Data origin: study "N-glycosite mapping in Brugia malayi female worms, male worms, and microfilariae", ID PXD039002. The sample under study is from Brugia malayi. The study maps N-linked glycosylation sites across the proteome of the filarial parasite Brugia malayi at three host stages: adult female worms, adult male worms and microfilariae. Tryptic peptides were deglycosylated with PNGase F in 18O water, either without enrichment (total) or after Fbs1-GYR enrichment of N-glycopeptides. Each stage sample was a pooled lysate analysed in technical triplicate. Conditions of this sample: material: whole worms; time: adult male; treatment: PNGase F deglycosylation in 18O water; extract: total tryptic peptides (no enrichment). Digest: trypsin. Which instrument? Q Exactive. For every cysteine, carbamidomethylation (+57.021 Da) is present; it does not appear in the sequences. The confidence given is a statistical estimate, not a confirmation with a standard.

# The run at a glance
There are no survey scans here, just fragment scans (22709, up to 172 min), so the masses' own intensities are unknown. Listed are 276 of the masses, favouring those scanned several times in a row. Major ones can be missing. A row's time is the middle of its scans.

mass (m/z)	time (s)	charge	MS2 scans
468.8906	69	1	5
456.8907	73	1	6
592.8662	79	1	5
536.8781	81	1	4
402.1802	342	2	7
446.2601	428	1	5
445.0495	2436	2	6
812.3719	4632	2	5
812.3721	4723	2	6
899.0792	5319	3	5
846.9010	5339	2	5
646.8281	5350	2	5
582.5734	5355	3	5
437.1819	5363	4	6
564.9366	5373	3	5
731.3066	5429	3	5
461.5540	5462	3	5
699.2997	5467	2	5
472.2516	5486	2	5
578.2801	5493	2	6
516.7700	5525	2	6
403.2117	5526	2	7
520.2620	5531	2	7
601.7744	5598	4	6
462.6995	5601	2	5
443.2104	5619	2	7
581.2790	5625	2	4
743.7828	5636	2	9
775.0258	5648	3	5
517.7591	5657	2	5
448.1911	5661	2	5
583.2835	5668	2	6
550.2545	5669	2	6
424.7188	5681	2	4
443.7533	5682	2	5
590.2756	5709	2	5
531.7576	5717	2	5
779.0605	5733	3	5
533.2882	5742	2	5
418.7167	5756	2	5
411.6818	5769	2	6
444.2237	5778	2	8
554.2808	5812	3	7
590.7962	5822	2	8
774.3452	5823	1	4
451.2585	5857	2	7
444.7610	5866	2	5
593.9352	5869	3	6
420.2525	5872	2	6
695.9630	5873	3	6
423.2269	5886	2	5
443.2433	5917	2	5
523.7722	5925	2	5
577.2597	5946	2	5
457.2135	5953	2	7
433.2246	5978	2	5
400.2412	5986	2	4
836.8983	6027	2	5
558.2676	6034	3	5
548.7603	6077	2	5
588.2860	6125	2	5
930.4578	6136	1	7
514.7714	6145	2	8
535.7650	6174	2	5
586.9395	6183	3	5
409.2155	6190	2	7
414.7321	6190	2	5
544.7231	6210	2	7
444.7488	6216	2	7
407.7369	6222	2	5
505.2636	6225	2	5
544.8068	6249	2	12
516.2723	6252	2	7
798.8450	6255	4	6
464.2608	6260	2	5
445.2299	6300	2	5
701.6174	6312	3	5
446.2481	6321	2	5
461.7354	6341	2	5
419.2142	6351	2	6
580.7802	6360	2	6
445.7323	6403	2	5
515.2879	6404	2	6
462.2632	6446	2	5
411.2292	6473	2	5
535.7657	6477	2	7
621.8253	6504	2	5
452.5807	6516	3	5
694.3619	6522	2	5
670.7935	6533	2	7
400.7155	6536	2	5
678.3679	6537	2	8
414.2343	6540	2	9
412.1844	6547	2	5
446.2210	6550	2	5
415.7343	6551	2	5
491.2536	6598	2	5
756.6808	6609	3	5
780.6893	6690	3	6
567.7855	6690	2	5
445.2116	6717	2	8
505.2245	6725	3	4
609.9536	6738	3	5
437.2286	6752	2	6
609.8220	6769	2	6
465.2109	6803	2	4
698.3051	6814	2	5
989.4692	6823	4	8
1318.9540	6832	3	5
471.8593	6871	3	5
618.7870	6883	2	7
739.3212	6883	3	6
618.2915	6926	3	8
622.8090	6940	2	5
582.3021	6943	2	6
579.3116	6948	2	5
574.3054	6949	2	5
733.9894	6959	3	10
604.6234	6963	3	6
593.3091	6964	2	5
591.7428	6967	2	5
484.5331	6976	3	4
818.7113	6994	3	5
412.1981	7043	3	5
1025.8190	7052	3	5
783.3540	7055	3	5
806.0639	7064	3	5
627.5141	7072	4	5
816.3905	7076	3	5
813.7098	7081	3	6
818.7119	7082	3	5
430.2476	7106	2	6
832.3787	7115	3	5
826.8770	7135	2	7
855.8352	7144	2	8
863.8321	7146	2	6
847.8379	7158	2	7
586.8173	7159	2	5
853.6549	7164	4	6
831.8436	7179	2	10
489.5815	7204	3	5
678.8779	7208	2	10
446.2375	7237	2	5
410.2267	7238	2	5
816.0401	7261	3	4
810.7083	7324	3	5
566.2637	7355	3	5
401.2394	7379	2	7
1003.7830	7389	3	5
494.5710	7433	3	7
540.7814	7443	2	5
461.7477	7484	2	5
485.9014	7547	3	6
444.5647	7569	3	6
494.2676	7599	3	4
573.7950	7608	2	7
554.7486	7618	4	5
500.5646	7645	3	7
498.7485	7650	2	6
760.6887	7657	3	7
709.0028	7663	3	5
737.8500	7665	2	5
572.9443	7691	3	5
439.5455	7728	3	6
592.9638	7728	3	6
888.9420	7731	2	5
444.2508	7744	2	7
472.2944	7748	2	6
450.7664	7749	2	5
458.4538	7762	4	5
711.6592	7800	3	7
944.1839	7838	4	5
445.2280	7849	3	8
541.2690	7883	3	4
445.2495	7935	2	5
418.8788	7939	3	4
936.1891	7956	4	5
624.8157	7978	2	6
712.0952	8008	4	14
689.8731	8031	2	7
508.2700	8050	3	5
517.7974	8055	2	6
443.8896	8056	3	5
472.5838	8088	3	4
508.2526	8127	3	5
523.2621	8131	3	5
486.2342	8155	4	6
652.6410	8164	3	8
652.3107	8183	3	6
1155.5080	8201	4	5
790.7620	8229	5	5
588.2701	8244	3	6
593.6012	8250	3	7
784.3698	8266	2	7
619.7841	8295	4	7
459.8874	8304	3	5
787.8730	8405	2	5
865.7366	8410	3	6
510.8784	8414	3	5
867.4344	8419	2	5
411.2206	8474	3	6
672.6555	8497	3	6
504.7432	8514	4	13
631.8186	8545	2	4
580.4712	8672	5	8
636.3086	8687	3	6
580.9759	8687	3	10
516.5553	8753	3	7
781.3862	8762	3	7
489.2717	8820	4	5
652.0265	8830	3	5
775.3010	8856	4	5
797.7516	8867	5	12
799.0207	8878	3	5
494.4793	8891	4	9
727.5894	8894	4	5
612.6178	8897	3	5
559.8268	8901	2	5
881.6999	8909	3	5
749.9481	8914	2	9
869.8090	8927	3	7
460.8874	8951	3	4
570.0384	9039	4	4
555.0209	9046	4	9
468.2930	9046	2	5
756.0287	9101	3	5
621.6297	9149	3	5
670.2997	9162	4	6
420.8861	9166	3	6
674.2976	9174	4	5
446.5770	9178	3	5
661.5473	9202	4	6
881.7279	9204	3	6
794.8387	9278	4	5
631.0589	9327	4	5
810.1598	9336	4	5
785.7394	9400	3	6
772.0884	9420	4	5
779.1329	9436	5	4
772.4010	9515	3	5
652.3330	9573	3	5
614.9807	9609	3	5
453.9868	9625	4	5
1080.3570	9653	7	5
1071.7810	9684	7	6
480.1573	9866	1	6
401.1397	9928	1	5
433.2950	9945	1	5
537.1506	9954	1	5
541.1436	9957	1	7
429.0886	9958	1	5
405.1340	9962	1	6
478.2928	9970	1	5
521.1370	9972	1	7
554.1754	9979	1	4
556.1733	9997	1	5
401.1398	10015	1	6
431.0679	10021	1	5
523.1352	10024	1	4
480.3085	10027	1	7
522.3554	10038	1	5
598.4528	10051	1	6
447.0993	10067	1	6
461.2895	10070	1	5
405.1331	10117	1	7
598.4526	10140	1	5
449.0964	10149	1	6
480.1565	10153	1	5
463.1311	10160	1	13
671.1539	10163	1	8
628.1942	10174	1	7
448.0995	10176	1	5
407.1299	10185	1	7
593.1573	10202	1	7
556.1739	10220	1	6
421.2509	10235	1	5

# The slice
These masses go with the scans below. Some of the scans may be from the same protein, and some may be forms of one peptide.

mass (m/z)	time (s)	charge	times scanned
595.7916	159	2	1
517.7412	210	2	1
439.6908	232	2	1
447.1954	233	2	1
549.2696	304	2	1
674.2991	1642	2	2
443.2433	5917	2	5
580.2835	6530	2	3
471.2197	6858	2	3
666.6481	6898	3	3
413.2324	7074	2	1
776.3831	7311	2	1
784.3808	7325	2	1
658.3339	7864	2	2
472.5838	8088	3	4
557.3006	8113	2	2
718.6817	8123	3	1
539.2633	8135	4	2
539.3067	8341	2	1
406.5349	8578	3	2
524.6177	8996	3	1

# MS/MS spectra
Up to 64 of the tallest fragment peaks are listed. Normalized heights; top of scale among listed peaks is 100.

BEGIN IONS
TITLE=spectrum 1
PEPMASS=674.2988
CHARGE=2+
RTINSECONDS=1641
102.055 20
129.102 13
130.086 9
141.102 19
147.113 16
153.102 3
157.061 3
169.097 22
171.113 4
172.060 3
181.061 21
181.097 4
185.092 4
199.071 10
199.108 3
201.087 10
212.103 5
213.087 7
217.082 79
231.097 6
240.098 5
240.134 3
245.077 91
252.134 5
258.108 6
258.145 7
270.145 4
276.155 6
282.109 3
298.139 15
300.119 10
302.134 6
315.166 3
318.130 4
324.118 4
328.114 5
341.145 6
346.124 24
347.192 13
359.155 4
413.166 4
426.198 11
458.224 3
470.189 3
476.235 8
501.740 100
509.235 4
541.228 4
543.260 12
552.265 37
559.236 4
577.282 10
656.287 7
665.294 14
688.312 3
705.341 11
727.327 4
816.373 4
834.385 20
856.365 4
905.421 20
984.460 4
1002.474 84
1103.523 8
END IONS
Best candidate: DETPAEQTEAEK [secure]
Source protein: Bm4284, isoform b (bma-tnt-2.1, A0A0H5S7W2)
Peak annotations: 501.740 -> y9^2, 245.077 -> b2, 1002.474 -> y9, 217.082 -> a2, 552.265 -> y10^2, 346.124 -> b3, 169.097 -> internal PA, 905.421 -> y8, 102.055 -> immonium E, 834.385 -> y7, 141.102 -> internal PA-28, 147.113 -> y1, 298.139 -> internal PAE, 665.294 -> prec-18^2, 129.102 -> y1-18, 347.192 -> y3, 543.260 -> y10-18^2, 426.198 -> internal PAEQ, 705.341 -> y6, 201.087 -> internal AE, 577.282 -> y5, 130.086 -> y1-17, 1103.523 -> y10, 476.235 -> y4, 213.087 -> internal ET-18, 656.287 -> internal PAEQTE, 258.145 -> y2-18, 258.108 -> internal EQ, 341.145 -> internal EQT-18, 231.097 -> internal ET, 276.155 -> y2, 302.134 -> internal TEA, 240.098 -> internal EQ-18, 328.114 -> b3-18, 252.134 -> internal TPA-18, 984.460 -> y9-18, 270.145 -> internal TPA, 359.155 -> internal EQT, 171.113 -> internal TP-28, 181.097 -> internal TP-18, 318.130 -> a3, 816.373 -> y7-18, 688.312 -> y6-17, 458.224 -> y4-18, 199.108 -> internal TP

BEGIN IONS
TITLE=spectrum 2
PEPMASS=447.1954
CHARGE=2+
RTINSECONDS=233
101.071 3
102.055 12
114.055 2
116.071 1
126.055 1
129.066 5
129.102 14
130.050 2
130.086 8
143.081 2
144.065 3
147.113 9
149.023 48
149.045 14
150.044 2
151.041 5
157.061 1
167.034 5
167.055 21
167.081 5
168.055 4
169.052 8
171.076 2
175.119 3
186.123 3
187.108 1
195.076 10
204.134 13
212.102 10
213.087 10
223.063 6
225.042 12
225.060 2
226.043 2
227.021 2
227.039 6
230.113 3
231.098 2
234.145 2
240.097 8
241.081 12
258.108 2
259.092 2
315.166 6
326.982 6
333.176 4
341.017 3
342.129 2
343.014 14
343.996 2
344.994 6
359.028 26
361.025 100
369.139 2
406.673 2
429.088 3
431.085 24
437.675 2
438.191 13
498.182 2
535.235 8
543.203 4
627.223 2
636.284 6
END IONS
Best candidate: QETSDEGK [secure]
Source protein: Bm4284, isoform b (bma-tnt-2.1, A0A0H5S7W2)
Peak annotations: 129.102 -> y1-18, 438.191 -> prec-18^2, 204.134 -> y2, 241.081 -> b2-17, 102.055 -> immonium E, 147.113 -> y1, 535.235 -> y5, 240.097 -> b2-18, 130.086 -> y1-17, 636.284 -> y6, 315.166 -> y3-18, 333.176 -> y3, 543.203 -> b5-18, 230.113 -> a2, 186.123 -> y2-18, 101.071 -> a1, 342.129 -> b3-17, 258.108 -> b2, 187.108 -> y2-17

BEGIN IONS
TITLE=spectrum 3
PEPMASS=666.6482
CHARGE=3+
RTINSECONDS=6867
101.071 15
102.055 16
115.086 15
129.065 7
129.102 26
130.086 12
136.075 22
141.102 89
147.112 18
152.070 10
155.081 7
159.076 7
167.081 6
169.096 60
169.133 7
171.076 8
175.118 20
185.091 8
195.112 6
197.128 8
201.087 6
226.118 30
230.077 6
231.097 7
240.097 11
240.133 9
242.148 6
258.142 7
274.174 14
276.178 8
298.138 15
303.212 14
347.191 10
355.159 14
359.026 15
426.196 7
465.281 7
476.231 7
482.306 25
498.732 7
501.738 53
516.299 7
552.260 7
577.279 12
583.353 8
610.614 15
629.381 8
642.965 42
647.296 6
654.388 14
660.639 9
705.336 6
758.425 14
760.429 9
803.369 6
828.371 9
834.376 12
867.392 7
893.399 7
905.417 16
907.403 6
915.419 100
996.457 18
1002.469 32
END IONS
Relative to scan 1, this peptide measures about 650.34 Da heavier. Recurring here: that scan's y4, y5, y6, y7, y8, y9, y9^2 and y10^2. Shifted by that mass: scan 1's b3 to 996.457 (b9 here).
Best candidate: APPQEKDETPAEQTEAEK [secure]
Source protein: Bm4284, isoform b (bma-tnt-2.1, A0A0H5S7W2)
Peak annotations: 915.419 -> y16^2, 141.102 -> a2, 169.096 -> b2, 501.738 -> y9^2, 642.965 -> y17^3, 1002.469 -> y9, 226.118 -> internal PQ, 129.102 -> y1-18, 147.112 -> y1, 996.457 -> b9, 102.055 -> immonium E, 905.417 -> y8, 610.614 -> y16^3, 101.071 -> immonium Q, 298.138 -> internal PAE, 355.159 -> internal PQE, 130.086 -> y1-17, 834.376 -> y7, 577.279 -> y5, 347.191 -> y3, 660.639 -> prec-18^3, 498.732 -> b9^2, 426.196 -> internal PAEQ, 552.260 -> y10^2, 231.097 -> internal ET, 258.142 -> y2-18, 476.231 -> y4, 201.087 -> internal AE, 647.296 -> b12^2, 195.112 -> internal PP, 705.336 -> y6

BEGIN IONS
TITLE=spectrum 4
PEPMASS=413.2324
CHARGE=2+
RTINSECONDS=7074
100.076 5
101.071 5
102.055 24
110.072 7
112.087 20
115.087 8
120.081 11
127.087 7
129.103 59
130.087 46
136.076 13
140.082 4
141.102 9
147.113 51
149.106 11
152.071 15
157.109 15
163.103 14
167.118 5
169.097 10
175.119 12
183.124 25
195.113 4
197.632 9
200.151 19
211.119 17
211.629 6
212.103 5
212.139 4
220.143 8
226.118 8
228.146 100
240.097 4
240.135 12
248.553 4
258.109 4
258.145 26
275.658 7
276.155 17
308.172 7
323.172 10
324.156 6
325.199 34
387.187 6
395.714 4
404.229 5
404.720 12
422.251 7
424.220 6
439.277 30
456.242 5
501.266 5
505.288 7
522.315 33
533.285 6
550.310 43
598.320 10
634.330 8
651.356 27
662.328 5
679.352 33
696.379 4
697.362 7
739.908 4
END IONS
Best candidate: RAPPQEK [secure]
Source protein: Bm4284, isoform b (bma-tnt-2.1, A0A0H5S7W2)
Peak annotations: 228.146 -> b2, 129.103 -> y1-18, 147.113 -> y1, 130.087 -> y1-17, 550.310 -> b5, 325.199 -> b3, 522.315 -> a5, 679.352 -> b6, 651.356 -> a6, 258.145 -> y2-18, 102.055 -> immonium E, 112.087 -> immonium R-17, 200.151 -> a2, 211.119 -> b2-17, 276.155 -> y2, 404.720 -> prec-17^2, 169.097 -> internal AP, 598.320 -> y5, 323.172 -> internal PPQ, 141.102 -> internal AP-28, 226.118 -> internal PQ, 422.251 -> b4, 275.658 -> b5^2, 308.172 -> b3-17, 533.285 -> b5-17, 211.629 -> b4^2, 387.187 -> y3-17, 101.071 -> immonium Q, 501.266 -> y4, 404.229 -> prec-18^2, 167.118 -> internal PP-28, 662.328 -> b6-17, 258.109 -> internal QE, 195.113 -> internal PP, 240.097 -> internal QE-18

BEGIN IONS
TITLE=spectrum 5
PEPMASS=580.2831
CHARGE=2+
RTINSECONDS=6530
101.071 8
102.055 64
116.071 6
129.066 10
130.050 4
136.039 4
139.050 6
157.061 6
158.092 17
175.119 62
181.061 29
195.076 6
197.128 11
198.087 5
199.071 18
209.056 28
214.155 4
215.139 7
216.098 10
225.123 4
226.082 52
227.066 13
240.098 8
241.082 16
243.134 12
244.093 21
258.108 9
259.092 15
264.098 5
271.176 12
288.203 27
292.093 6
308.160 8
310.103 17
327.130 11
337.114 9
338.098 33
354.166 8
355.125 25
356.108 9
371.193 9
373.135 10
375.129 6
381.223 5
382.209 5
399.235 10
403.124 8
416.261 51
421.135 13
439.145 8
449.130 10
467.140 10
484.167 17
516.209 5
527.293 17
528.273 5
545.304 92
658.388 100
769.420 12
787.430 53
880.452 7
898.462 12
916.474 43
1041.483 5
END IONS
Best candidate: ENEELEQIR [favoured] / ENEELEQLR [outside chance]
Source protein: Bm4284, isoform b (bma-tnt-2.1, A0A0H5S7W2)
Peak annotations (first sequence): 658.388 -> y5, 545.304 -> y4, 102.055 -> a1, 175.119 -> y1, 787.430 -> y6, 226.082 -> b2-18, 416.261 -> y3, 916.474 -> y7, 288.203 -> y2, 355.125 -> b3-18, 244.093 -> b2, 527.293 -> y4-18, 484.167 -> b4-18, 158.092 -> y1-17, 241.082 -> internal EE-18, 259.092 -> internal EE, 227.066 -> b2-17, 243.134 -> internal EL, 271.176 -> y2-17, 769.420 -> y6-18, 898.462 -> y7-18, 399.235 -> y3-17, 373.135 -> b3, 216.098 -> a2, 258.108 -> internal EQ, 371.193 -> internal LEQ, 356.108 -> b3-17, 240.098 -> internal EQ-18, 101.071 -> immonium Q, 215.139 -> internal EL-28, 528.273 -> y4-17, 225.123 -> internal EL-18

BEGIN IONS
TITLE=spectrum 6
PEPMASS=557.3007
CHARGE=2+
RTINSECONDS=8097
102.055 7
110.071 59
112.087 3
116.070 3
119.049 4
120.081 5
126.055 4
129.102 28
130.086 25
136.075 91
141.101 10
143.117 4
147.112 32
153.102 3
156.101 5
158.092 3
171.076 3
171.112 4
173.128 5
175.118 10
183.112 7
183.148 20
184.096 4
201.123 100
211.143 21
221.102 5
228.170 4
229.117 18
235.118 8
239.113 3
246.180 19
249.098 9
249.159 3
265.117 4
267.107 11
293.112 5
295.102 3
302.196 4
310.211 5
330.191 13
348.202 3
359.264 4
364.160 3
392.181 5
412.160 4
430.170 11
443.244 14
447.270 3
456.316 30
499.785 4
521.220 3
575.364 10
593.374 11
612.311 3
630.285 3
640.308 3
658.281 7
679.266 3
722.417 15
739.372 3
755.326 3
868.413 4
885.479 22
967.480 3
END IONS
Best candidate: DLYEHPIVK [secure]
Source protein: Bm4284, isoform b (bma-tnt-2.1, A0A0H5S7W2)
Peak annotations: 201.123 -> a2, 136.075 -> immonium Y, 110.071 -> immonium H, 147.112 -> y1, 456.316 -> y4, 129.102 -> y1-18, 130.086 -> y1-17, 885.479 -> y7, 211.143 -> internal PI, 183.148 -> internal PI-28, 246.180 -> y2, 229.117 -> b2, 722.417 -> y6, 443.244 -> y7^2, 593.374 -> y5, 267.107 -> internal EH, 430.170 -> internal YEH, 249.098 -> internal EH-18, 235.118 -> internal HP, 102.055 -> immonium E, 658.281 -> b5, 293.112 -> internal YE, 310.211 -> internal PIV, 392.181 -> b3, 359.264 -> y3, 265.117 -> internal YE-28, 412.160 -> internal YEH-18, 228.170 -> y2-18, 868.413 -> b7, 499.785 -> y8^2, 967.480 -> b8, 348.202 -> internal HPI, 239.113 -> internal EH-28, 447.270 -> internal HPIV, 364.160 -> internal EHP, 630.285 -> a5, 521.220 -> b4, 755.326 -> b6

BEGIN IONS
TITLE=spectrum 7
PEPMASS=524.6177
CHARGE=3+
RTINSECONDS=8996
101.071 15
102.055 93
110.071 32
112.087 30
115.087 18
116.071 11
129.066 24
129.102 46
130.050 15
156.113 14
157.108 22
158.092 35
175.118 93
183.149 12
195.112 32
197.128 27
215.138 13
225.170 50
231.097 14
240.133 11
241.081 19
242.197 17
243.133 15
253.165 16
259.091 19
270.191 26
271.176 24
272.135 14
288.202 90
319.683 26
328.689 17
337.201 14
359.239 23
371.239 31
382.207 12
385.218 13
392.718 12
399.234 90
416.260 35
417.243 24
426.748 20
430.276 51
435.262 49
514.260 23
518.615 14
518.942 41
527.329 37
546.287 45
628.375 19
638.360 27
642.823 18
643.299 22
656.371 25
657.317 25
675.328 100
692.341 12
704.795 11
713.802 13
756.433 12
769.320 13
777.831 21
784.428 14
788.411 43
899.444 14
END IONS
Best candidate: RIEKEQIEEELR [secure]
Source protein: Bm4284, isoform b (bma-tnt-2.1, A0A0H5S7W2)
Peak annotations: 675.328 -> y5, 175.118 -> y1, 102.055 -> immonium E, 399.234 -> b3, 288.202 -> y2, 546.287 -> y4, 788.411 -> y6, 518.942 -> prec-17^3, 527.329 -> b4, 158.092 -> y1-17, 371.239 -> a3, 112.087 -> immonium R-17, 638.360 -> b5-18, 270.191 -> b2, 319.683 -> b5-18^2, 656.371 -> b5, 657.317 -> y5-18, 417.243 -> y3, 271.176 -> y2-17, 514.260 -> y8-18^2, 157.108 -> y1-18, 628.375 -> a5, 259.091 -> internal EE, 241.081 -> internal EE-18, 642.823 -> b10^2, 328.689 -> b5^2, 242.197 -> a2, 253.165 -> b2-17, 101.071 -> immonium Q, 243.133 -> internal IE, 784.428 -> b6, 518.615 -> prec-18^3, 231.097 -> internal EE-28, 899.444 -> y7-17, 215.138 -> internal IE-28, 392.718 -> b6^2, 382.207 -> b3-17, 756.433 -> a6
Further peaks fit a co-eluting peptide: RDIEEANMNHESQLAALR/4 at m/z 525.01, with 272.135 -> b2, 359.239 -> y3, 385.218 -> b3, 430.276 -> y4, 643.299 -> b5

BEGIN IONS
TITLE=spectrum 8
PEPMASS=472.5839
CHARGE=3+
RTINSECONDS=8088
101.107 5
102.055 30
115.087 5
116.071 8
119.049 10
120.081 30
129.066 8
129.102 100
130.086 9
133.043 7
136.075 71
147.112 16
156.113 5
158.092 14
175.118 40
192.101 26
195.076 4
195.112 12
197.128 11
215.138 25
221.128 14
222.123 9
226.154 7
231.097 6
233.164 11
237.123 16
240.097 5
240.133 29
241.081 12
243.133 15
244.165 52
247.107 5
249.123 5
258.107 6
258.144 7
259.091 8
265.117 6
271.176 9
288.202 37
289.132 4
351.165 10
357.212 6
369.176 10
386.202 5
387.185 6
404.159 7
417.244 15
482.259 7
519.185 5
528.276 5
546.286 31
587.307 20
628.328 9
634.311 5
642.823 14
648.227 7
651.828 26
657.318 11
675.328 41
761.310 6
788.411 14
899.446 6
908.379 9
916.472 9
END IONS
Relative to scan 7, the neutral mass is about 156.10 Da lighter. Shared peaks include that scan's y1, y2, y3, y4, y5 and y6. Shifted by that mass: scan 7's b3 to 243.133 (b2 here), b6 to 628.328 (b5 here).
Best candidate: IEKEQIEEELR [secure]
Source protein: Bm4284, isoform b (bma-tnt-2.1, A0A0H5S7W2)
Peak annotations: 675.328 -> y5, 175.118 -> y1, 288.202 -> y2, 546.286 -> y4, 102.055 -> immonium E, 651.828 -> y10^2, 215.138 -> a2, 587.307 -> y9^2, 243.133 -> b2, 417.244 -> y3, 788.411 -> y6, 158.092 -> y1-17, 642.823 -> y10-18^2, 657.318 -> y5-18, 369.176 -> internal EKE-18, 628.328 -> b5, 271.176 -> y2-17, 916.472 -> y7, 482.259 -> b4-18, 387.185 -> internal EKE, 899.446 -> y7-17, 528.276 -> y4-18, 386.202 -> internal KEQ, 101.107 -> immonium K

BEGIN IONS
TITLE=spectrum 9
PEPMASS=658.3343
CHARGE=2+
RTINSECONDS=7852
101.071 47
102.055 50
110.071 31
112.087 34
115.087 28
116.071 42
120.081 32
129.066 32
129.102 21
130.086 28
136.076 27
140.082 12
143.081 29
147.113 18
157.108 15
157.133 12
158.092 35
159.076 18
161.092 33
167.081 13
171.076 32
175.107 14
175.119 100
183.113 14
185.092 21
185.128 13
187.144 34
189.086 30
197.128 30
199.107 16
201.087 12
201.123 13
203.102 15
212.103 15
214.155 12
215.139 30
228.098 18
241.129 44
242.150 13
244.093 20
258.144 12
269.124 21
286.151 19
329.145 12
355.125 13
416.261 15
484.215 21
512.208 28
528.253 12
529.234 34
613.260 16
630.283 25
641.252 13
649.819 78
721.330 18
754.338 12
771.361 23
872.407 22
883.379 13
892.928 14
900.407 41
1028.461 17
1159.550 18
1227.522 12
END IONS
Best candidate: RENEELEQIR [secure]
Source protein: Bm4284, isoform b (bma-tnt-2.1, A0A0H5S7W2)
Peak annotations: 175.119 -> y1, 649.819 -> prec-17^2, 102.055 -> immonium E, 101.071 -> immonium Q, 900.407 -> b7, 158.092 -> y1-17, 112.087 -> immonium R-17, 529.234 -> b4, 512.208 -> b4-17, 771.361 -> b6, 872.407 -> a7, 269.124 -> b2-17, 286.151 -> b2, 1159.550 -> y9, 1028.461 -> b8, 157.108 -> y1-18, 416.261 -> y3, 641.252 -> b5-17, 883.379 -> b7-17, 754.338 -> b6-17

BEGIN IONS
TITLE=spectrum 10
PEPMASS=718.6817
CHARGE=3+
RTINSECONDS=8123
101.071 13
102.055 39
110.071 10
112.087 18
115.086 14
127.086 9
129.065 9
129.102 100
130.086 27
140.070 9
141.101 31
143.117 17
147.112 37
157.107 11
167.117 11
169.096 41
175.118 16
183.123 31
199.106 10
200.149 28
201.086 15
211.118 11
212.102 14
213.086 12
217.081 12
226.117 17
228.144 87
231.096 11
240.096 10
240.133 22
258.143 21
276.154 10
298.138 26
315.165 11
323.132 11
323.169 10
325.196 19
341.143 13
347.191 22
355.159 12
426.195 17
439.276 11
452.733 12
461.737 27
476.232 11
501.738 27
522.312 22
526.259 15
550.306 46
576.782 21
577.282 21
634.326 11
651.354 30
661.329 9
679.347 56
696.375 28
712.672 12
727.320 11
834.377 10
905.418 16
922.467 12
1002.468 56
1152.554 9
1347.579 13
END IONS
Against scan 3, the neutral mass is about 156.10 Da heavier. Shared peaks include that scan's y1, y3, y4, y5, y7, y8, y9 and y9^2. Shifted by that mass, divided by the ion's charge: that scan's b2 to 325.196 (b3 here), b9 to 1152.554 (b10 here), b9^2 to 576.782 (b10^2 here).
Best candidate: RAPPQEKDETPAEQTEAEK [secure]
Source protein: Bm4284, isoform b (bma-tnt-2.1, A0A0H5S7W2)
Peak annotations: 129.102 -> y1-18, 228.144 -> b2, 679.347 -> b6, 1002.468 -> y9, 550.306 -> b5, 169.096 -> internal AP, 102.055 -> immonium E, 147.112 -> y1, 141.101 -> internal AP-28, 651.354 -> a6, 200.149 -> a2, 130.086 -> y1-17, 461.737 -> b8^2, 501.738 -> y9^2, 298.138 -> internal PAE, 347.191 -> y3, 522.312 -> a5, 577.282 -> y5, 576.782 -> b10^2, 258.143 -> y2-18, 325.196 -> b3, 112.087 -> immonium R-17, 426.195 -> internal PAEQ, 226.117 -> internal PQ, 905.418 -> y8, 526.259 -> b9^2, 201.086 -> internal AE, 101.071 -> immonium Q, 1347.579 -> y12, 213.086 -> internal ET-18, 922.467 -> b8, 355.159 -> internal PQE, 712.672 -> prec-18^3, 452.733 -> b8-18^2, 211.118 -> b2-17, 231.096 -> internal ET, 727.320 -> internal PQEKDE, 476.232 -> y4, 276.154 -> y2, 834.377 -> y7, 323.169 -> internal PPQ, 199.106 -> internal TP, 1152.554 -> b10

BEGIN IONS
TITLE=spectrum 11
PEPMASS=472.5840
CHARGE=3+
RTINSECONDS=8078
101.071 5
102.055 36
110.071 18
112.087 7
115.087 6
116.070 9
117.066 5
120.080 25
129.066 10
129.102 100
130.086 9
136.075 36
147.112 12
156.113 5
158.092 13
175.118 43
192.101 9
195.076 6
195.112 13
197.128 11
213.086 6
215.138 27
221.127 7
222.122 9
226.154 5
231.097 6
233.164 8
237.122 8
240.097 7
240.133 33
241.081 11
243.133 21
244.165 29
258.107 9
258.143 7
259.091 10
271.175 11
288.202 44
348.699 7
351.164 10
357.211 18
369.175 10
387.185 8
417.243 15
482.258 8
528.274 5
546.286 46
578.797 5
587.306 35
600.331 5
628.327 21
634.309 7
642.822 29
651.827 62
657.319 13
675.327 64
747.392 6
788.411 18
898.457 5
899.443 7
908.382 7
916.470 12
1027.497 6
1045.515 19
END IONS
Same precursor as scan 8 and at about the same time. Shared peaks include that scan's y2, y3, y4, y5, y6, y7, y9^2 and y10^2.
Best candidate: IEKEQIEEELR [secure]
Source protein: Bm4284, isoform b (bma-tnt-2.1, A0A0H5S7W2)
Peak annotations: 675.327 -> y5, 651.827 -> y10^2, 546.286 -> y4, 288.202 -> y2, 175.118 -> y1, 102.055 -> immonium E, 587.306 -> y9^2, 240.133 -> internal EK-18, 642.822 -> y10-18^2, 215.138 -> a2, 628.327 -> b5, 243.133 -> b2, 1045.515 -> y8, 788.411 -> y6, 417.243 -> y3, 657.319 -> y5-18, 158.092 -> y1-17, 916.470 -> y7, 241.081 -> internal EE-18, 271.175 -> y2-17, 259.091 -> internal EE, 369.175 -> internal EKE-18, 258.107 -> internal EQ, 387.185 -> internal EKE, 482.258 -> b4-18, 258.143 -> internal EK, 112.087 -> immonium R-17, 240.097 -> internal EQ-18, 899.443 -> y7-17, 231.097 -> internal EE-28, 1027.497 -> y8-18, 600.331 -> a5, 101.071 -> immonium Q, 898.457 -> y7-18, 578.797 -> y9-17^2, 528.274 -> y4-18

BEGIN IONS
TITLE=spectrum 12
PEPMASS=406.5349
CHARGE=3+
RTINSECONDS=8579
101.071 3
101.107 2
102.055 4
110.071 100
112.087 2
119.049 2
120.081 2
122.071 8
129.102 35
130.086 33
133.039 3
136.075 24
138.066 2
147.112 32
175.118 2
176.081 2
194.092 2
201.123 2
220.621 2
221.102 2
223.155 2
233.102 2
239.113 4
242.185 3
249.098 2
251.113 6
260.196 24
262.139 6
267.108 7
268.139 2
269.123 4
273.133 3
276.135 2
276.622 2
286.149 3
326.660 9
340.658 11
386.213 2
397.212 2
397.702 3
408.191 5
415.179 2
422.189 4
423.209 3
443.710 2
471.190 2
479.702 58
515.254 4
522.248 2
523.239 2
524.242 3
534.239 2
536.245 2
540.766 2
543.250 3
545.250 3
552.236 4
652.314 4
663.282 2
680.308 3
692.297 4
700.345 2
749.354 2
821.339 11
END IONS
Best candidate: HERQEYDLK [secure]
Source protein: Bm4284, isoform b (bma-tnt-2.1, A0A0H5S7W2)
Peak annotations: 110.071 -> immonium H, 479.702 -> b7^2, 129.102 -> y1-18, 130.086 -> y1-17, 147.112 -> y1, 136.075 -> immonium Y, 260.196 -> y2, 340.658 -> b5^2, 267.108 -> b2, 239.113 -> a2, 422.189 -> b6^2, 102.055 -> immonium E, 652.314 -> a5, 680.308 -> b5, 543.250 -> internal ERQE, 242.185 -> y2-18, 423.209 -> b3, 101.071 -> immonium Q, 286.149 -> internal ER, 536.245 -> b8^2, 276.135 -> b4^2, 112.087 -> immonium R-17, 249.098 -> b2-18, 268.139 -> internal ER-18, 540.766 -> y8^2, 663.282 -> b5-17, 534.239 -> b4-17, 471.190 -> b7-17^2, 101.107 -> immonium K

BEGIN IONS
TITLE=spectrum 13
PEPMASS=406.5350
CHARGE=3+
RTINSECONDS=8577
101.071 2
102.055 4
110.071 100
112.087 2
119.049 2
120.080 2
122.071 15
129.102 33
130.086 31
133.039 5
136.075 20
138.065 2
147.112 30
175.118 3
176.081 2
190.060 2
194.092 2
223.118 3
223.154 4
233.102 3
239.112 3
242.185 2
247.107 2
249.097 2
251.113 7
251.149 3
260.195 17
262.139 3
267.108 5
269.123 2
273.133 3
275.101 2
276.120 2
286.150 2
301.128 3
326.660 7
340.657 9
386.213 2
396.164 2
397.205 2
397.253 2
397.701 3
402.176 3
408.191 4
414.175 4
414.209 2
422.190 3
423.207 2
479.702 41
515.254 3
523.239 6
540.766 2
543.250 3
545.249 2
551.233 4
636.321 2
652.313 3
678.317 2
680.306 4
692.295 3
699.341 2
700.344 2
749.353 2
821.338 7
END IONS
The same precursor as scan 12 and at about the same time. The peaks in common include scan 12's b3, b5, b5^2, b6^2, b7^2, y1, y2 and y8^2.
Best candidate: HERQEYDLK [secure]
Source protein: Bm4284, isoform b (bma-tnt-2.1, A0A0H5S7W2)
Peak annotations: 110.071 -> immonium H, 479.702 -> b7^2, 129.102 -> y1-18, 130.086 -> y1-17, 147.112 -> y1, 136.075 -> immonium Y, 260.195 -> y2, 340.657 -> b5^2, 267.108 -> b2, 102.055 -> immonium E, 680.306 -> b5, 422.190 -> b6^2, 239.112 -> a2, 543.250 -> internal ERQE, 652.313 -> a5, 101.071 -> immonium Q, 112.087 -> immonium R-17, 242.185 -> y2-18, 286.150 -> internal ER, 414.209 -> internal ERQ, 423.207 -> b3, 249.097 -> b2-18, 540.766 -> y8^2

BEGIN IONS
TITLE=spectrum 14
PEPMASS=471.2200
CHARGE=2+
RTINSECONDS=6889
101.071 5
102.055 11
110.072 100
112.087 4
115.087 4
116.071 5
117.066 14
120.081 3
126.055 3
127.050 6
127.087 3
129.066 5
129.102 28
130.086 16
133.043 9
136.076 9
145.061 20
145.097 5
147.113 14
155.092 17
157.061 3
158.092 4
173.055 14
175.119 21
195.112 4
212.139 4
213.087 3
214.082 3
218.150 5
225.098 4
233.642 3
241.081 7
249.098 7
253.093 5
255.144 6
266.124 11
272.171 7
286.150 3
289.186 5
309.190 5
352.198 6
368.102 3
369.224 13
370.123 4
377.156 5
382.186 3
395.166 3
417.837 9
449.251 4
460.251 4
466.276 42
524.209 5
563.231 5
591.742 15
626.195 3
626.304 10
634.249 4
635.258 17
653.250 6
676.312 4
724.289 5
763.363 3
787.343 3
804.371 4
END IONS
Best candidate: HQEEEAAK [secure]
Source protein: Bm4284, isoform b (bma-tnt-2.1, A0A0H5S7W2)
Peak annotations: 110.072 -> immonium H, 129.102 -> y1-18, 130.086 -> y1-17, 147.113 -> y1, 266.124 -> b2, 102.055 -> immonium E, 249.098 -> b2-17, 653.250 -> b5, 724.289 -> b6, 218.150 -> y2, 524.209 -> b4, 289.186 -> y3, 101.071 -> immonium Q, 377.156 -> b3-18, 804.371 -> y7, 676.312 -> y6, 787.343 -> y7-17, 395.166 -> b3
Further peaks fit a co-eluting peptide: GSSGSCDHCPPPR/3 at m/z 471.86, with 145.061 -> b2, 175.119 -> y1, 272.171 -> y2, 369.224 -> y3, 466.276 -> y4, 626.304 -> y5, 763.363 -> y6

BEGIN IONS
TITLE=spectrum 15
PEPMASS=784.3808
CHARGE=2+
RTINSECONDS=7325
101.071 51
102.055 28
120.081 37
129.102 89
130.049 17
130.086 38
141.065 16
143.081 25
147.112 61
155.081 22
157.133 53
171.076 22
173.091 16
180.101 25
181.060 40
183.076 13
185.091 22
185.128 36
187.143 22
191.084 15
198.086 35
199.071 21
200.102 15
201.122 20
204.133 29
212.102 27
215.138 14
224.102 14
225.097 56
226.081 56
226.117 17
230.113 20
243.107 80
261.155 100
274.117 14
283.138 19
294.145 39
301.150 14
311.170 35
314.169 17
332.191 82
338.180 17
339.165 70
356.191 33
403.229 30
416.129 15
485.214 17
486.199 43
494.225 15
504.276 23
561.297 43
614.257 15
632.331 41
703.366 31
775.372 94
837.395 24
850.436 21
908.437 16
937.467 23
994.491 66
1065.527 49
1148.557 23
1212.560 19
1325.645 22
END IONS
Best candidate: QNLM[Oxidation]AGSFAAGTAAGGK [secure]
Source protein: Bm4284, isoform b (bma-tnt-2.1, A0A0H5S7W2)
Peak annotations: 261.155 -> y3, 775.372 -> prec-18^2, 129.102 -> y1-18, 332.191 -> y4, 243.107 -> b2, 339.165 -> b3-17, 994.491 -> y12, 147.112 -> y1, 226.081 -> b2-17, 225.097 -> b2-18, 101.071 -> a1, 1065.527 -> y13, 486.199 -> b4-17, 561.297 -> y7, 632.331 -> y8, 130.086 -> y1-17, 120.081 -> immonium F, 356.191 -> b3, 703.366 -> y9, 403.229 -> y5, 204.133 -> y2, 212.102 -> internal AGT-18, 143.081 -> internal AA, 1148.557 -> y14-64, 504.276 -> y6, 937.467 -> y11, 1325.645 -> y15, 155.081 -> internal TA-18, 850.436 -> y10, 230.113 -> internal AGT, 1212.560 -> y14, 485.214 -> b4-18, 338.180 -> b3-18, 173.091 -> internal TA, 614.257 -> b6-17, 200.102 -> internal AAG, 301.150 -> internal AAGT

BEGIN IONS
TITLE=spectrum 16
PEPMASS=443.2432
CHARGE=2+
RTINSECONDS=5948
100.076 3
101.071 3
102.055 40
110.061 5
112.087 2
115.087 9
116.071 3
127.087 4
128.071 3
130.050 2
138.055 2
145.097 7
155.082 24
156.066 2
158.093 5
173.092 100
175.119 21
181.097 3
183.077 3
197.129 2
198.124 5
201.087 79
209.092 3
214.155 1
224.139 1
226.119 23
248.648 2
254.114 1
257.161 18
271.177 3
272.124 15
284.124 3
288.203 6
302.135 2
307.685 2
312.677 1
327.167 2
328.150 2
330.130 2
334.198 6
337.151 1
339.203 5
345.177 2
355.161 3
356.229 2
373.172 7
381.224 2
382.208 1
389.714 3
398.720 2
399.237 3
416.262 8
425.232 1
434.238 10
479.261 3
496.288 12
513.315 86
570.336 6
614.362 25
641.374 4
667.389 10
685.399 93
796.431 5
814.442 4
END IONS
Best candidate: AEATPQLR [secure]
Source protein: Bm4284, isoform b (bma-tnt-2.1, A0A0H5S7W2)
Peak annotations: 173.092 -> a2, 685.399 -> y6, 513.315 -> y4, 201.087 -> b2, 102.055 -> immonium E, 614.362 -> y5, 226.119 -> internal PQ, 175.119 -> y1, 257.161 -> y4^2, 272.124 -> b3, 496.288 -> y4-17, 667.389 -> y6-18, 434.238 -> prec-18^2, 416.262 -> y3, 373.172 -> b4, 288.203 -> y2, 334.198 -> y6-18^2, 339.203 -> internal PQL, 158.093 -> y1-17, 198.124 -> internal PQ-28, 796.431 -> y7-18, 814.442 -> y7, 271.177 -> y2-17, 284.124 -> internal EAT-18, 399.237 -> y3-17, 101.071 -> immonium Q, 183.077 -> b2-18, 355.161 -> b4-18, 307.685 -> y5^2, 327.167 -> internal TPQ, 345.177 -> a4, 112.087 -> immonium R-17, 398.720 -> y7-18^2, 302.135 -> internal EAT, 248.648 -> y4-17^2, 254.114 -> b3-18

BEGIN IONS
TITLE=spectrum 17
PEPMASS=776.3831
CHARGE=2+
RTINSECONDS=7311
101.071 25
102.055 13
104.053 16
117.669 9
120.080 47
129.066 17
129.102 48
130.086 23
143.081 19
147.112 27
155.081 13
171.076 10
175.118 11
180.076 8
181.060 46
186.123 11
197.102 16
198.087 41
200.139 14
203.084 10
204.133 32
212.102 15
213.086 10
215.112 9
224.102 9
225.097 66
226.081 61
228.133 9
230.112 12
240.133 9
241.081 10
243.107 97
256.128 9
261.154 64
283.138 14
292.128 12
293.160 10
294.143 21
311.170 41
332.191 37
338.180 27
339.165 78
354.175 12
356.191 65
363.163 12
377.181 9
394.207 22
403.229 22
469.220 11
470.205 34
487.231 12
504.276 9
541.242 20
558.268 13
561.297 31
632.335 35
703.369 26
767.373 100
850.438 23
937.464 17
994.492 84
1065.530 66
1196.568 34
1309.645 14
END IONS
Compared with scan 15, this peptide measures about 16.00 Da lighter. Shared peaks include that scan's y6, y7, y8, y9, y10, y11, y12 and y13. Moved by the same mass: scan 15's y14 to 1196.568, y15 to 1309.645.
Best candidate: QNLMAGSFAAGTAAGGK [secure]
Source protein: Bm4284, isoform b (bma-tnt-2.1, A0A0H5S7W2)
Peak annotations: 767.373 -> prec-18^2, 243.107 -> b2, 994.492 -> y12, 339.165 -> b3-17, 1065.530 -> y13, 225.097 -> b2-18, 356.191 -> b3, 261.154 -> y3, 226.081 -> b2-17, 129.102 -> y1-18, 120.080 -> immonium F, 332.191 -> y4, 632.335 -> y8, 470.205 -> b4-17, 1196.568 -> y14, 204.133 -> y2, 561.297 -> y7, 338.180 -> b3-18, 147.112 -> y1, 703.369 -> y9, 101.071 -> a1, 130.086 -> y1-17, 850.438 -> y10, 403.229 -> y5, 541.242 -> b5-17, 143.081 -> internal AA, 129.066 -> internal AG, 937.464 -> y11, 104.053 -> immonium M, 212.102 -> internal AGT-18, 200.139 -> internal NL-28, 1309.645 -> y15, 558.268 -> b5, 487.231 -> b4, 292.128 -> internal GSF, 230.112 -> internal AGT, 363.163 -> internal AGSF, 186.123 -> y2-18, 469.220 -> b4-18, 203.084 -> internal MA, 215.112 -> a2, 504.276 -> y6, 377.181 -> internal SFAA, 228.133 -> internal NL

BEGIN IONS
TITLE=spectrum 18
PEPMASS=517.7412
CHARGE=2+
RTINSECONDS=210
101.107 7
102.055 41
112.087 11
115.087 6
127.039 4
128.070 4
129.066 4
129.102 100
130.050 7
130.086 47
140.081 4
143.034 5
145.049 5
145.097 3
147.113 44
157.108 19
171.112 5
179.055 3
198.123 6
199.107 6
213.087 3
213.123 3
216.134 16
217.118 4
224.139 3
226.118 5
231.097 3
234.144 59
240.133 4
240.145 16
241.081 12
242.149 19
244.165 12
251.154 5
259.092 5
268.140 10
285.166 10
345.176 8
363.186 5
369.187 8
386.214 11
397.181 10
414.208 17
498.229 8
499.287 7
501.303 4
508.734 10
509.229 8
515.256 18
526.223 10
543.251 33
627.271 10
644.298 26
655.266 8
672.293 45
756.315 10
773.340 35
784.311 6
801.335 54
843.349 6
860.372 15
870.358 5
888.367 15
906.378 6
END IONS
Best candidate: RQEEEESK [secure]
Source protein: Bm4284, isoform b (bma-tnt-2.1, A0A0H5S7W2)
Peak annotations: 129.102 -> y1-18, 234.144 -> y2, 801.335 -> b6, 130.086 -> y1-17, 672.293 -> b5, 147.113 -> y1, 102.055 -> immonium E, 773.340 -> a6, 543.251 -> b4, 644.298 -> a5, 515.256 -> a4, 414.208 -> b3, 216.134 -> y2-18, 888.367 -> b7, 860.372 -> a7, 241.081 -> internal EE-18, 386.214 -> a3, 112.087 -> immonium R-17, 508.734 -> prec-18^2, 526.223 -> b4-17, 397.181 -> b3-17, 285.166 -> b2, 268.140 -> b2-17, 655.266 -> b5-17, 345.176 -> y3-18, 509.229 -> prec-17^2, 101.107 -> immonium K, 784.311 -> b6-17, 870.358 -> b7-18, 259.092 -> internal EE, 363.186 -> y3, 217.118 -> y2-17, 231.097 -> internal EE-28

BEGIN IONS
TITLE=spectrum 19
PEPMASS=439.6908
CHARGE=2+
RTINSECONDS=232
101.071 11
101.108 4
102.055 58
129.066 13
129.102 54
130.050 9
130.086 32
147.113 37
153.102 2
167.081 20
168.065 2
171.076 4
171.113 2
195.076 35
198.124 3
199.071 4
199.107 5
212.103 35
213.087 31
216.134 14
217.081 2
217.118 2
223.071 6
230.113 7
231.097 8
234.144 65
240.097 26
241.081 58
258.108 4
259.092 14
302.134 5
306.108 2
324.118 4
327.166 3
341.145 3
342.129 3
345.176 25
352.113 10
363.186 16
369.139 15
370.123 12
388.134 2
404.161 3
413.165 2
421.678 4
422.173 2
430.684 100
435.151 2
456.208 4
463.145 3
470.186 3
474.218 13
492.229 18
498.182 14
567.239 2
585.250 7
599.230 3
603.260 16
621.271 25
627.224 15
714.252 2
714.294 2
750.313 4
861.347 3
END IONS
Against scan 18, this peptide measures about 156.10 Da lighter. The peaks in common include that scan's y1, y2 and y3. Shifted by that mass: scan 18's b3 to 258.108 (b2 here).
Best candidate: QEEEESK [secure]
Source protein: Bm4284, isoform b (bma-tnt-2.1, A0A0H5S7W2)
Peak annotations: 430.684 -> prec-18^2, 234.144 -> y2, 102.055 -> immonium E, 241.081 -> b2-17, 129.102 -> y1-18, 147.113 -> y1, 130.086 -> y1-17, 240.097 -> b2-18, 621.271 -> y5, 345.176 -> y3-18, 492.229 -> y4, 603.260 -> y5-18, 363.186 -> y3, 627.224 -> b5-18, 369.139 -> b3-18, 498.182 -> b4-18, 216.134 -> y2-18, 259.092 -> internal EE, 474.218 -> y4-18, 370.123 -> b3-17, 101.071 -> a1, 231.097 -> internal EE-28, 230.113 -> a2, 302.134 -> y5-18^2, 750.313 -> y6, 258.108 -> b2, 101.108 -> immonium K, 199.071 -> internal ES-18, 217.118 -> y2-17, 217.081 -> internal ES, 714.252 -> b6-18, 388.134 -> internal EEE

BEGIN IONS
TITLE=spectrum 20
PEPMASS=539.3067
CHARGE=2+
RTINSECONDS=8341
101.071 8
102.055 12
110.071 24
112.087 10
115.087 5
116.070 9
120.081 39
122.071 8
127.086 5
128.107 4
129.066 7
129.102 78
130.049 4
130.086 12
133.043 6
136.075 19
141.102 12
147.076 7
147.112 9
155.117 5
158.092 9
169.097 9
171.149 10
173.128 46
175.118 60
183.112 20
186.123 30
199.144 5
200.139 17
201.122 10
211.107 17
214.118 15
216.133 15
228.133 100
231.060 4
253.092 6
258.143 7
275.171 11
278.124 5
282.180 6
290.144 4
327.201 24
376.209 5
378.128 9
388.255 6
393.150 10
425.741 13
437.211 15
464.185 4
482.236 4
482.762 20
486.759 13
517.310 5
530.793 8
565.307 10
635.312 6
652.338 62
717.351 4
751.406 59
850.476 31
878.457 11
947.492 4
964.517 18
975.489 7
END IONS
Best candidate: INVVSKFDR [secure]
Source protein: Bm4284, isoform b (bma-tnt-2.1, A0A0H5S7W2)
Peak annotations: 228.133 -> b2, 652.338 -> y5, 175.118 -> y1, 751.406 -> y6, 120.081 -> immonium F, 850.476 -> y7, 186.123 -> internal NV-28, 327.201 -> b3, 482.762 -> y8^2, 964.517 -> y8, 211.107 -> b2-17, 200.139 -> a2, 437.211 -> y3, 214.118 -> internal NV, 216.133 -> internal SK, 425.741 -> y7^2, 112.087 -> immonium R-17, 171.149 -> internal VV-28, 565.307 -> y4, 158.092 -> y1-17, 530.793 -> prec-17^2, 635.312 -> y5-17, 199.144 -> internal VV, 376.209 -> y6^2, 290.144 -> y2, 947.492 -> y8-17

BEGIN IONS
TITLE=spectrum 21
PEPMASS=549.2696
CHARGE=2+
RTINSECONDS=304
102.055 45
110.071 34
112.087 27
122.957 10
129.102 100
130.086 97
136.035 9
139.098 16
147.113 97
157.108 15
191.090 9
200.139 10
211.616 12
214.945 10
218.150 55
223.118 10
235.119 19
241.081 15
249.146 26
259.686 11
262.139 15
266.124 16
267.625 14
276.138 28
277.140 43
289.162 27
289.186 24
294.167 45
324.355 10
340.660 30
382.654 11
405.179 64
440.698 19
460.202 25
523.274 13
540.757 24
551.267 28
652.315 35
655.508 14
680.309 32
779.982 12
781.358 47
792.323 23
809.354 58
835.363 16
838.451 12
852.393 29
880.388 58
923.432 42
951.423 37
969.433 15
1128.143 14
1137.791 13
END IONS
Compared with scan 14, this peptide measures about 156.10 Da heavier. The peaks in common include scan 14's y1, y2 and y3. Moved by the same mass: that scan's b3 to 551.267 (b4 here), b4 to 680.309 (b5 here), b5 to 809.354 (b6 here), b6 to 880.388 (b7 here).
Best candidate: RHQEEEAAK [secure]
Source protein: Bm4284, isoform b (bma-tnt-2.1, A0A0H5S7W2)
Peak annotations: 129.102 -> y1-18, 130.086 -> y1-17, 147.113 -> y1, 405.179 -> b6^2, 809.354 -> b6, 880.388 -> b7, 218.150 -> y2, 781.358 -> a6, 102.055 -> immonium E, 294.167 -> b2, 277.140 -> b2-17, 923.432 -> a8, 951.423 -> b8, 652.315 -> a5, 110.071 -> immonium H, 680.309 -> b5, 340.660 -> b5^2, 852.393 -> a7, 551.267 -> b4, 276.138 -> b4^2, 112.087 -> immonium R-17, 289.186 -> y3, 540.757 -> prec-17^2, 792.323 -> b6-17, 440.698 -> b7^2, 266.124 -> internal HQ, 267.625 -> b4-17^2, 523.274 -> a4, 200.139 -> y2-18

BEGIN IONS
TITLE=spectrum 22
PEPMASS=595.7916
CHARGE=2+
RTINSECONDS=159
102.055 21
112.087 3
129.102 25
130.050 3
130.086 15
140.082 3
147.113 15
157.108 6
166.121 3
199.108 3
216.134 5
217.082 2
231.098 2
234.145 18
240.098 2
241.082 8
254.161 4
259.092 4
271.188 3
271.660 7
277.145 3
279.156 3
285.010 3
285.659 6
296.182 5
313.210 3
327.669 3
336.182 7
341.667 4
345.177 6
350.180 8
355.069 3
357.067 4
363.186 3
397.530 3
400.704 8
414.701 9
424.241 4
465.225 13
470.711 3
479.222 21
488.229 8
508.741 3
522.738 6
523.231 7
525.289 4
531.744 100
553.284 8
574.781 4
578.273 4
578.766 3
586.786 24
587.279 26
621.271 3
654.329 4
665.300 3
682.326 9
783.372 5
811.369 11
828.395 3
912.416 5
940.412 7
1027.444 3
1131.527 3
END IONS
Against scan 18, the neutral mass is about 156.10 Da heavier. The peaks in common include that scan's y1, y2 and y3. Shifted by that mass: that scan's b5 to 828.395 (b6 here).
Best candidate: RRQEEEESK [secure]
Source protein: Bm4284, isoform b (bma-tnt-2.1, A0A0H5S7W2)
Peak annotations: 587.279 -> prec-17^2, 129.102 -> y1-18, 586.786 -> prec-18^2, 479.222 -> b7^2, 102.055 -> immonium E, 234.145 -> y2, 130.086 -> y1-17, 147.113 -> y1, 811.369 -> b6-17, 414.701 -> b6^2, 682.326 -> b5-17, 553.284 -> b4-17, 241.082 -> internal EE-18, 350.180 -> b5^2, 940.412 -> b7-17, 345.177 -> y3-18, 522.738 -> b8^2, 285.659 -> b4^2, 216.134 -> y2-18, 296.182 -> b2-17, 259.092 -> internal EE, 424.241 -> b3-17, 341.667 -> b5-17^2, 112.087 -> immonium R-17, 621.271 -> y5, 313.210 -> b2, 508.741 -> y8-18^2, 470.711 -> b7-17^2, 1027.444 -> b8-17, 828.395 -> b6, 363.186 -> y3, 277.145 -> b4-17^2, 231.098 -> internal EE-28, 217.082 -> internal ES

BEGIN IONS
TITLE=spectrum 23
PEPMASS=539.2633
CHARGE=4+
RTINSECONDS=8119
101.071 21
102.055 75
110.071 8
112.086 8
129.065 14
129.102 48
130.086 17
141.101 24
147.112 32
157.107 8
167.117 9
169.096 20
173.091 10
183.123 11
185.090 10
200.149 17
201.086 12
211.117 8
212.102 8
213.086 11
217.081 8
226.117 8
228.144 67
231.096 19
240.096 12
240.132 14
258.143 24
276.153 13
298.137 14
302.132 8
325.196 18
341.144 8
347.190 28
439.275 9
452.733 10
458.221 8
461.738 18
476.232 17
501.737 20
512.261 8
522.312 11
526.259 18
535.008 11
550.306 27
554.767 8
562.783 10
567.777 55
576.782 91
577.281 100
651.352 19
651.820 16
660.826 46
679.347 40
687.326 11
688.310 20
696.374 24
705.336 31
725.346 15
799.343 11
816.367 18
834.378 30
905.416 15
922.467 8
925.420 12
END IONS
Same neutral mass as scan 10, at another charge and at about the same time. Shared peaks include that scan's y1, y2, y3, y4, y5, y7, y8 and y9^2.
Best candidate: RAPPQEKDETPAEQTEAEK [secure]
Source protein: Bm4284, isoform b (bma-tnt-2.1, A0A0H5S7W2)
Peak annotations: 577.281 -> y5, 576.782 -> b10^2, 102.055 -> immonium E, 228.144 -> b2, 567.777 -> b10-18^2, 129.102 -> y1-18, 660.826 -> b12^2, 679.347 -> b6, 147.112 -> y1, 705.336 -> y6, 834.378 -> y7, 347.190 -> y3, 550.306 -> b5, 141.101 -> internal AP-28, 258.143 -> y2-18, 101.071 -> immonium Q, 501.737 -> y9^2, 169.096 -> internal AP, 688.310 -> y6-17, 651.352 -> a6, 231.096 -> internal ET, 526.259 -> b9^2, 461.738 -> b8^2, 325.196 -> b3, 816.367 -> y7-18, 200.149 -> a2, 476.232 -> y4, 130.086 -> y1-17, 651.820 -> b12-18^2, 905.416 -> y8, 725.346 -> b13^2, 298.137 -> internal PAE, 276.153 -> y2, 201.086 -> internal AE, 687.326 -> y6-18, 213.086 -> internal ET-18, 535.008 -> prec-17^4, 522.312 -> a5, 452.733 -> b8-18^2, 173.091 -> internal AE-28, 112.086 -> immonium R-17, 226.117 -> internal PQ, 922.467 -> b8, 458.221 -> y4-18, 302.132 -> internal TEA, 211.117 -> b2-17

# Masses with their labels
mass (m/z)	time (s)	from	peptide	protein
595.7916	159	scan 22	RRQEEEESK	bma-tnt-2.1
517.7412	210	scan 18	RQEEEESK	bma-tnt-2.1
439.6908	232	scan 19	QEEEESK	bma-tnt-2.1
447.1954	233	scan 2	QETSDEGK	bma-tnt-2.1
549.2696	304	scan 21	RHQEEEAAK	bma-tnt-2.1
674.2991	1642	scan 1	DETPAEQTEAEK	bma-tnt-2.1
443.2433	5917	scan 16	AEATPQLR	bma-tnt-2.1
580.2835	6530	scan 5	ENEELEQIR (I or L uncertain)	bma-tnt-2.1
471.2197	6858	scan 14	HQEEEAAK	bma-tnt-2.1
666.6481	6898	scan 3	APPQEKDETPAEQTEAEK	bma-tnt-2.1
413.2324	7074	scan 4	RAPPQEK	bma-tnt-2.1
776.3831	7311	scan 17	QNLMAGSFAAGTAAGGK	bma-tnt-2.1
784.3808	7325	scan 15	QNLM[Oxidation]AGSFAAGTAAGGK	bma-tnt-2.1
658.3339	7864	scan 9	RENEELEQIR	bma-tnt-2.1
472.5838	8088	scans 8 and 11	IEKEQIEEELR	bma-tnt-2.1
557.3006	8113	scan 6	DLYEHPIVK	bma-tnt-2.1
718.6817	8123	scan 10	RAPPQEKDETPAEQTEAEK	bma-tnt-2.1
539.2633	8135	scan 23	RAPPQEKDETPAEQTEAEK	bma-tnt-2.1
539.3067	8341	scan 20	INVVSKFDR	bma-tnt-2.1
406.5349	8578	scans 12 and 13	HERQEYDLK	bma-tnt-2.1
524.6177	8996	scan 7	RIEKEQIEEELR	bma-tnt-2.1

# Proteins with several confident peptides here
- Scans 1, 2, 3, 4, 5, 6, 7, 8, 9, 10, 11, 12, 13, 14, 15, 16, 17, 18, 19, 20, 21, 22 and 23: 19 peptides of Bm4284, isoform b (bma-tnt-2.1, A0A0H5S7W2). These scans cover residues 45-71, 79-87, 96-107, 138-146, 164-180, 200-207, 258-266, 299-307, 319-327 and 346-355 of its 448 residues.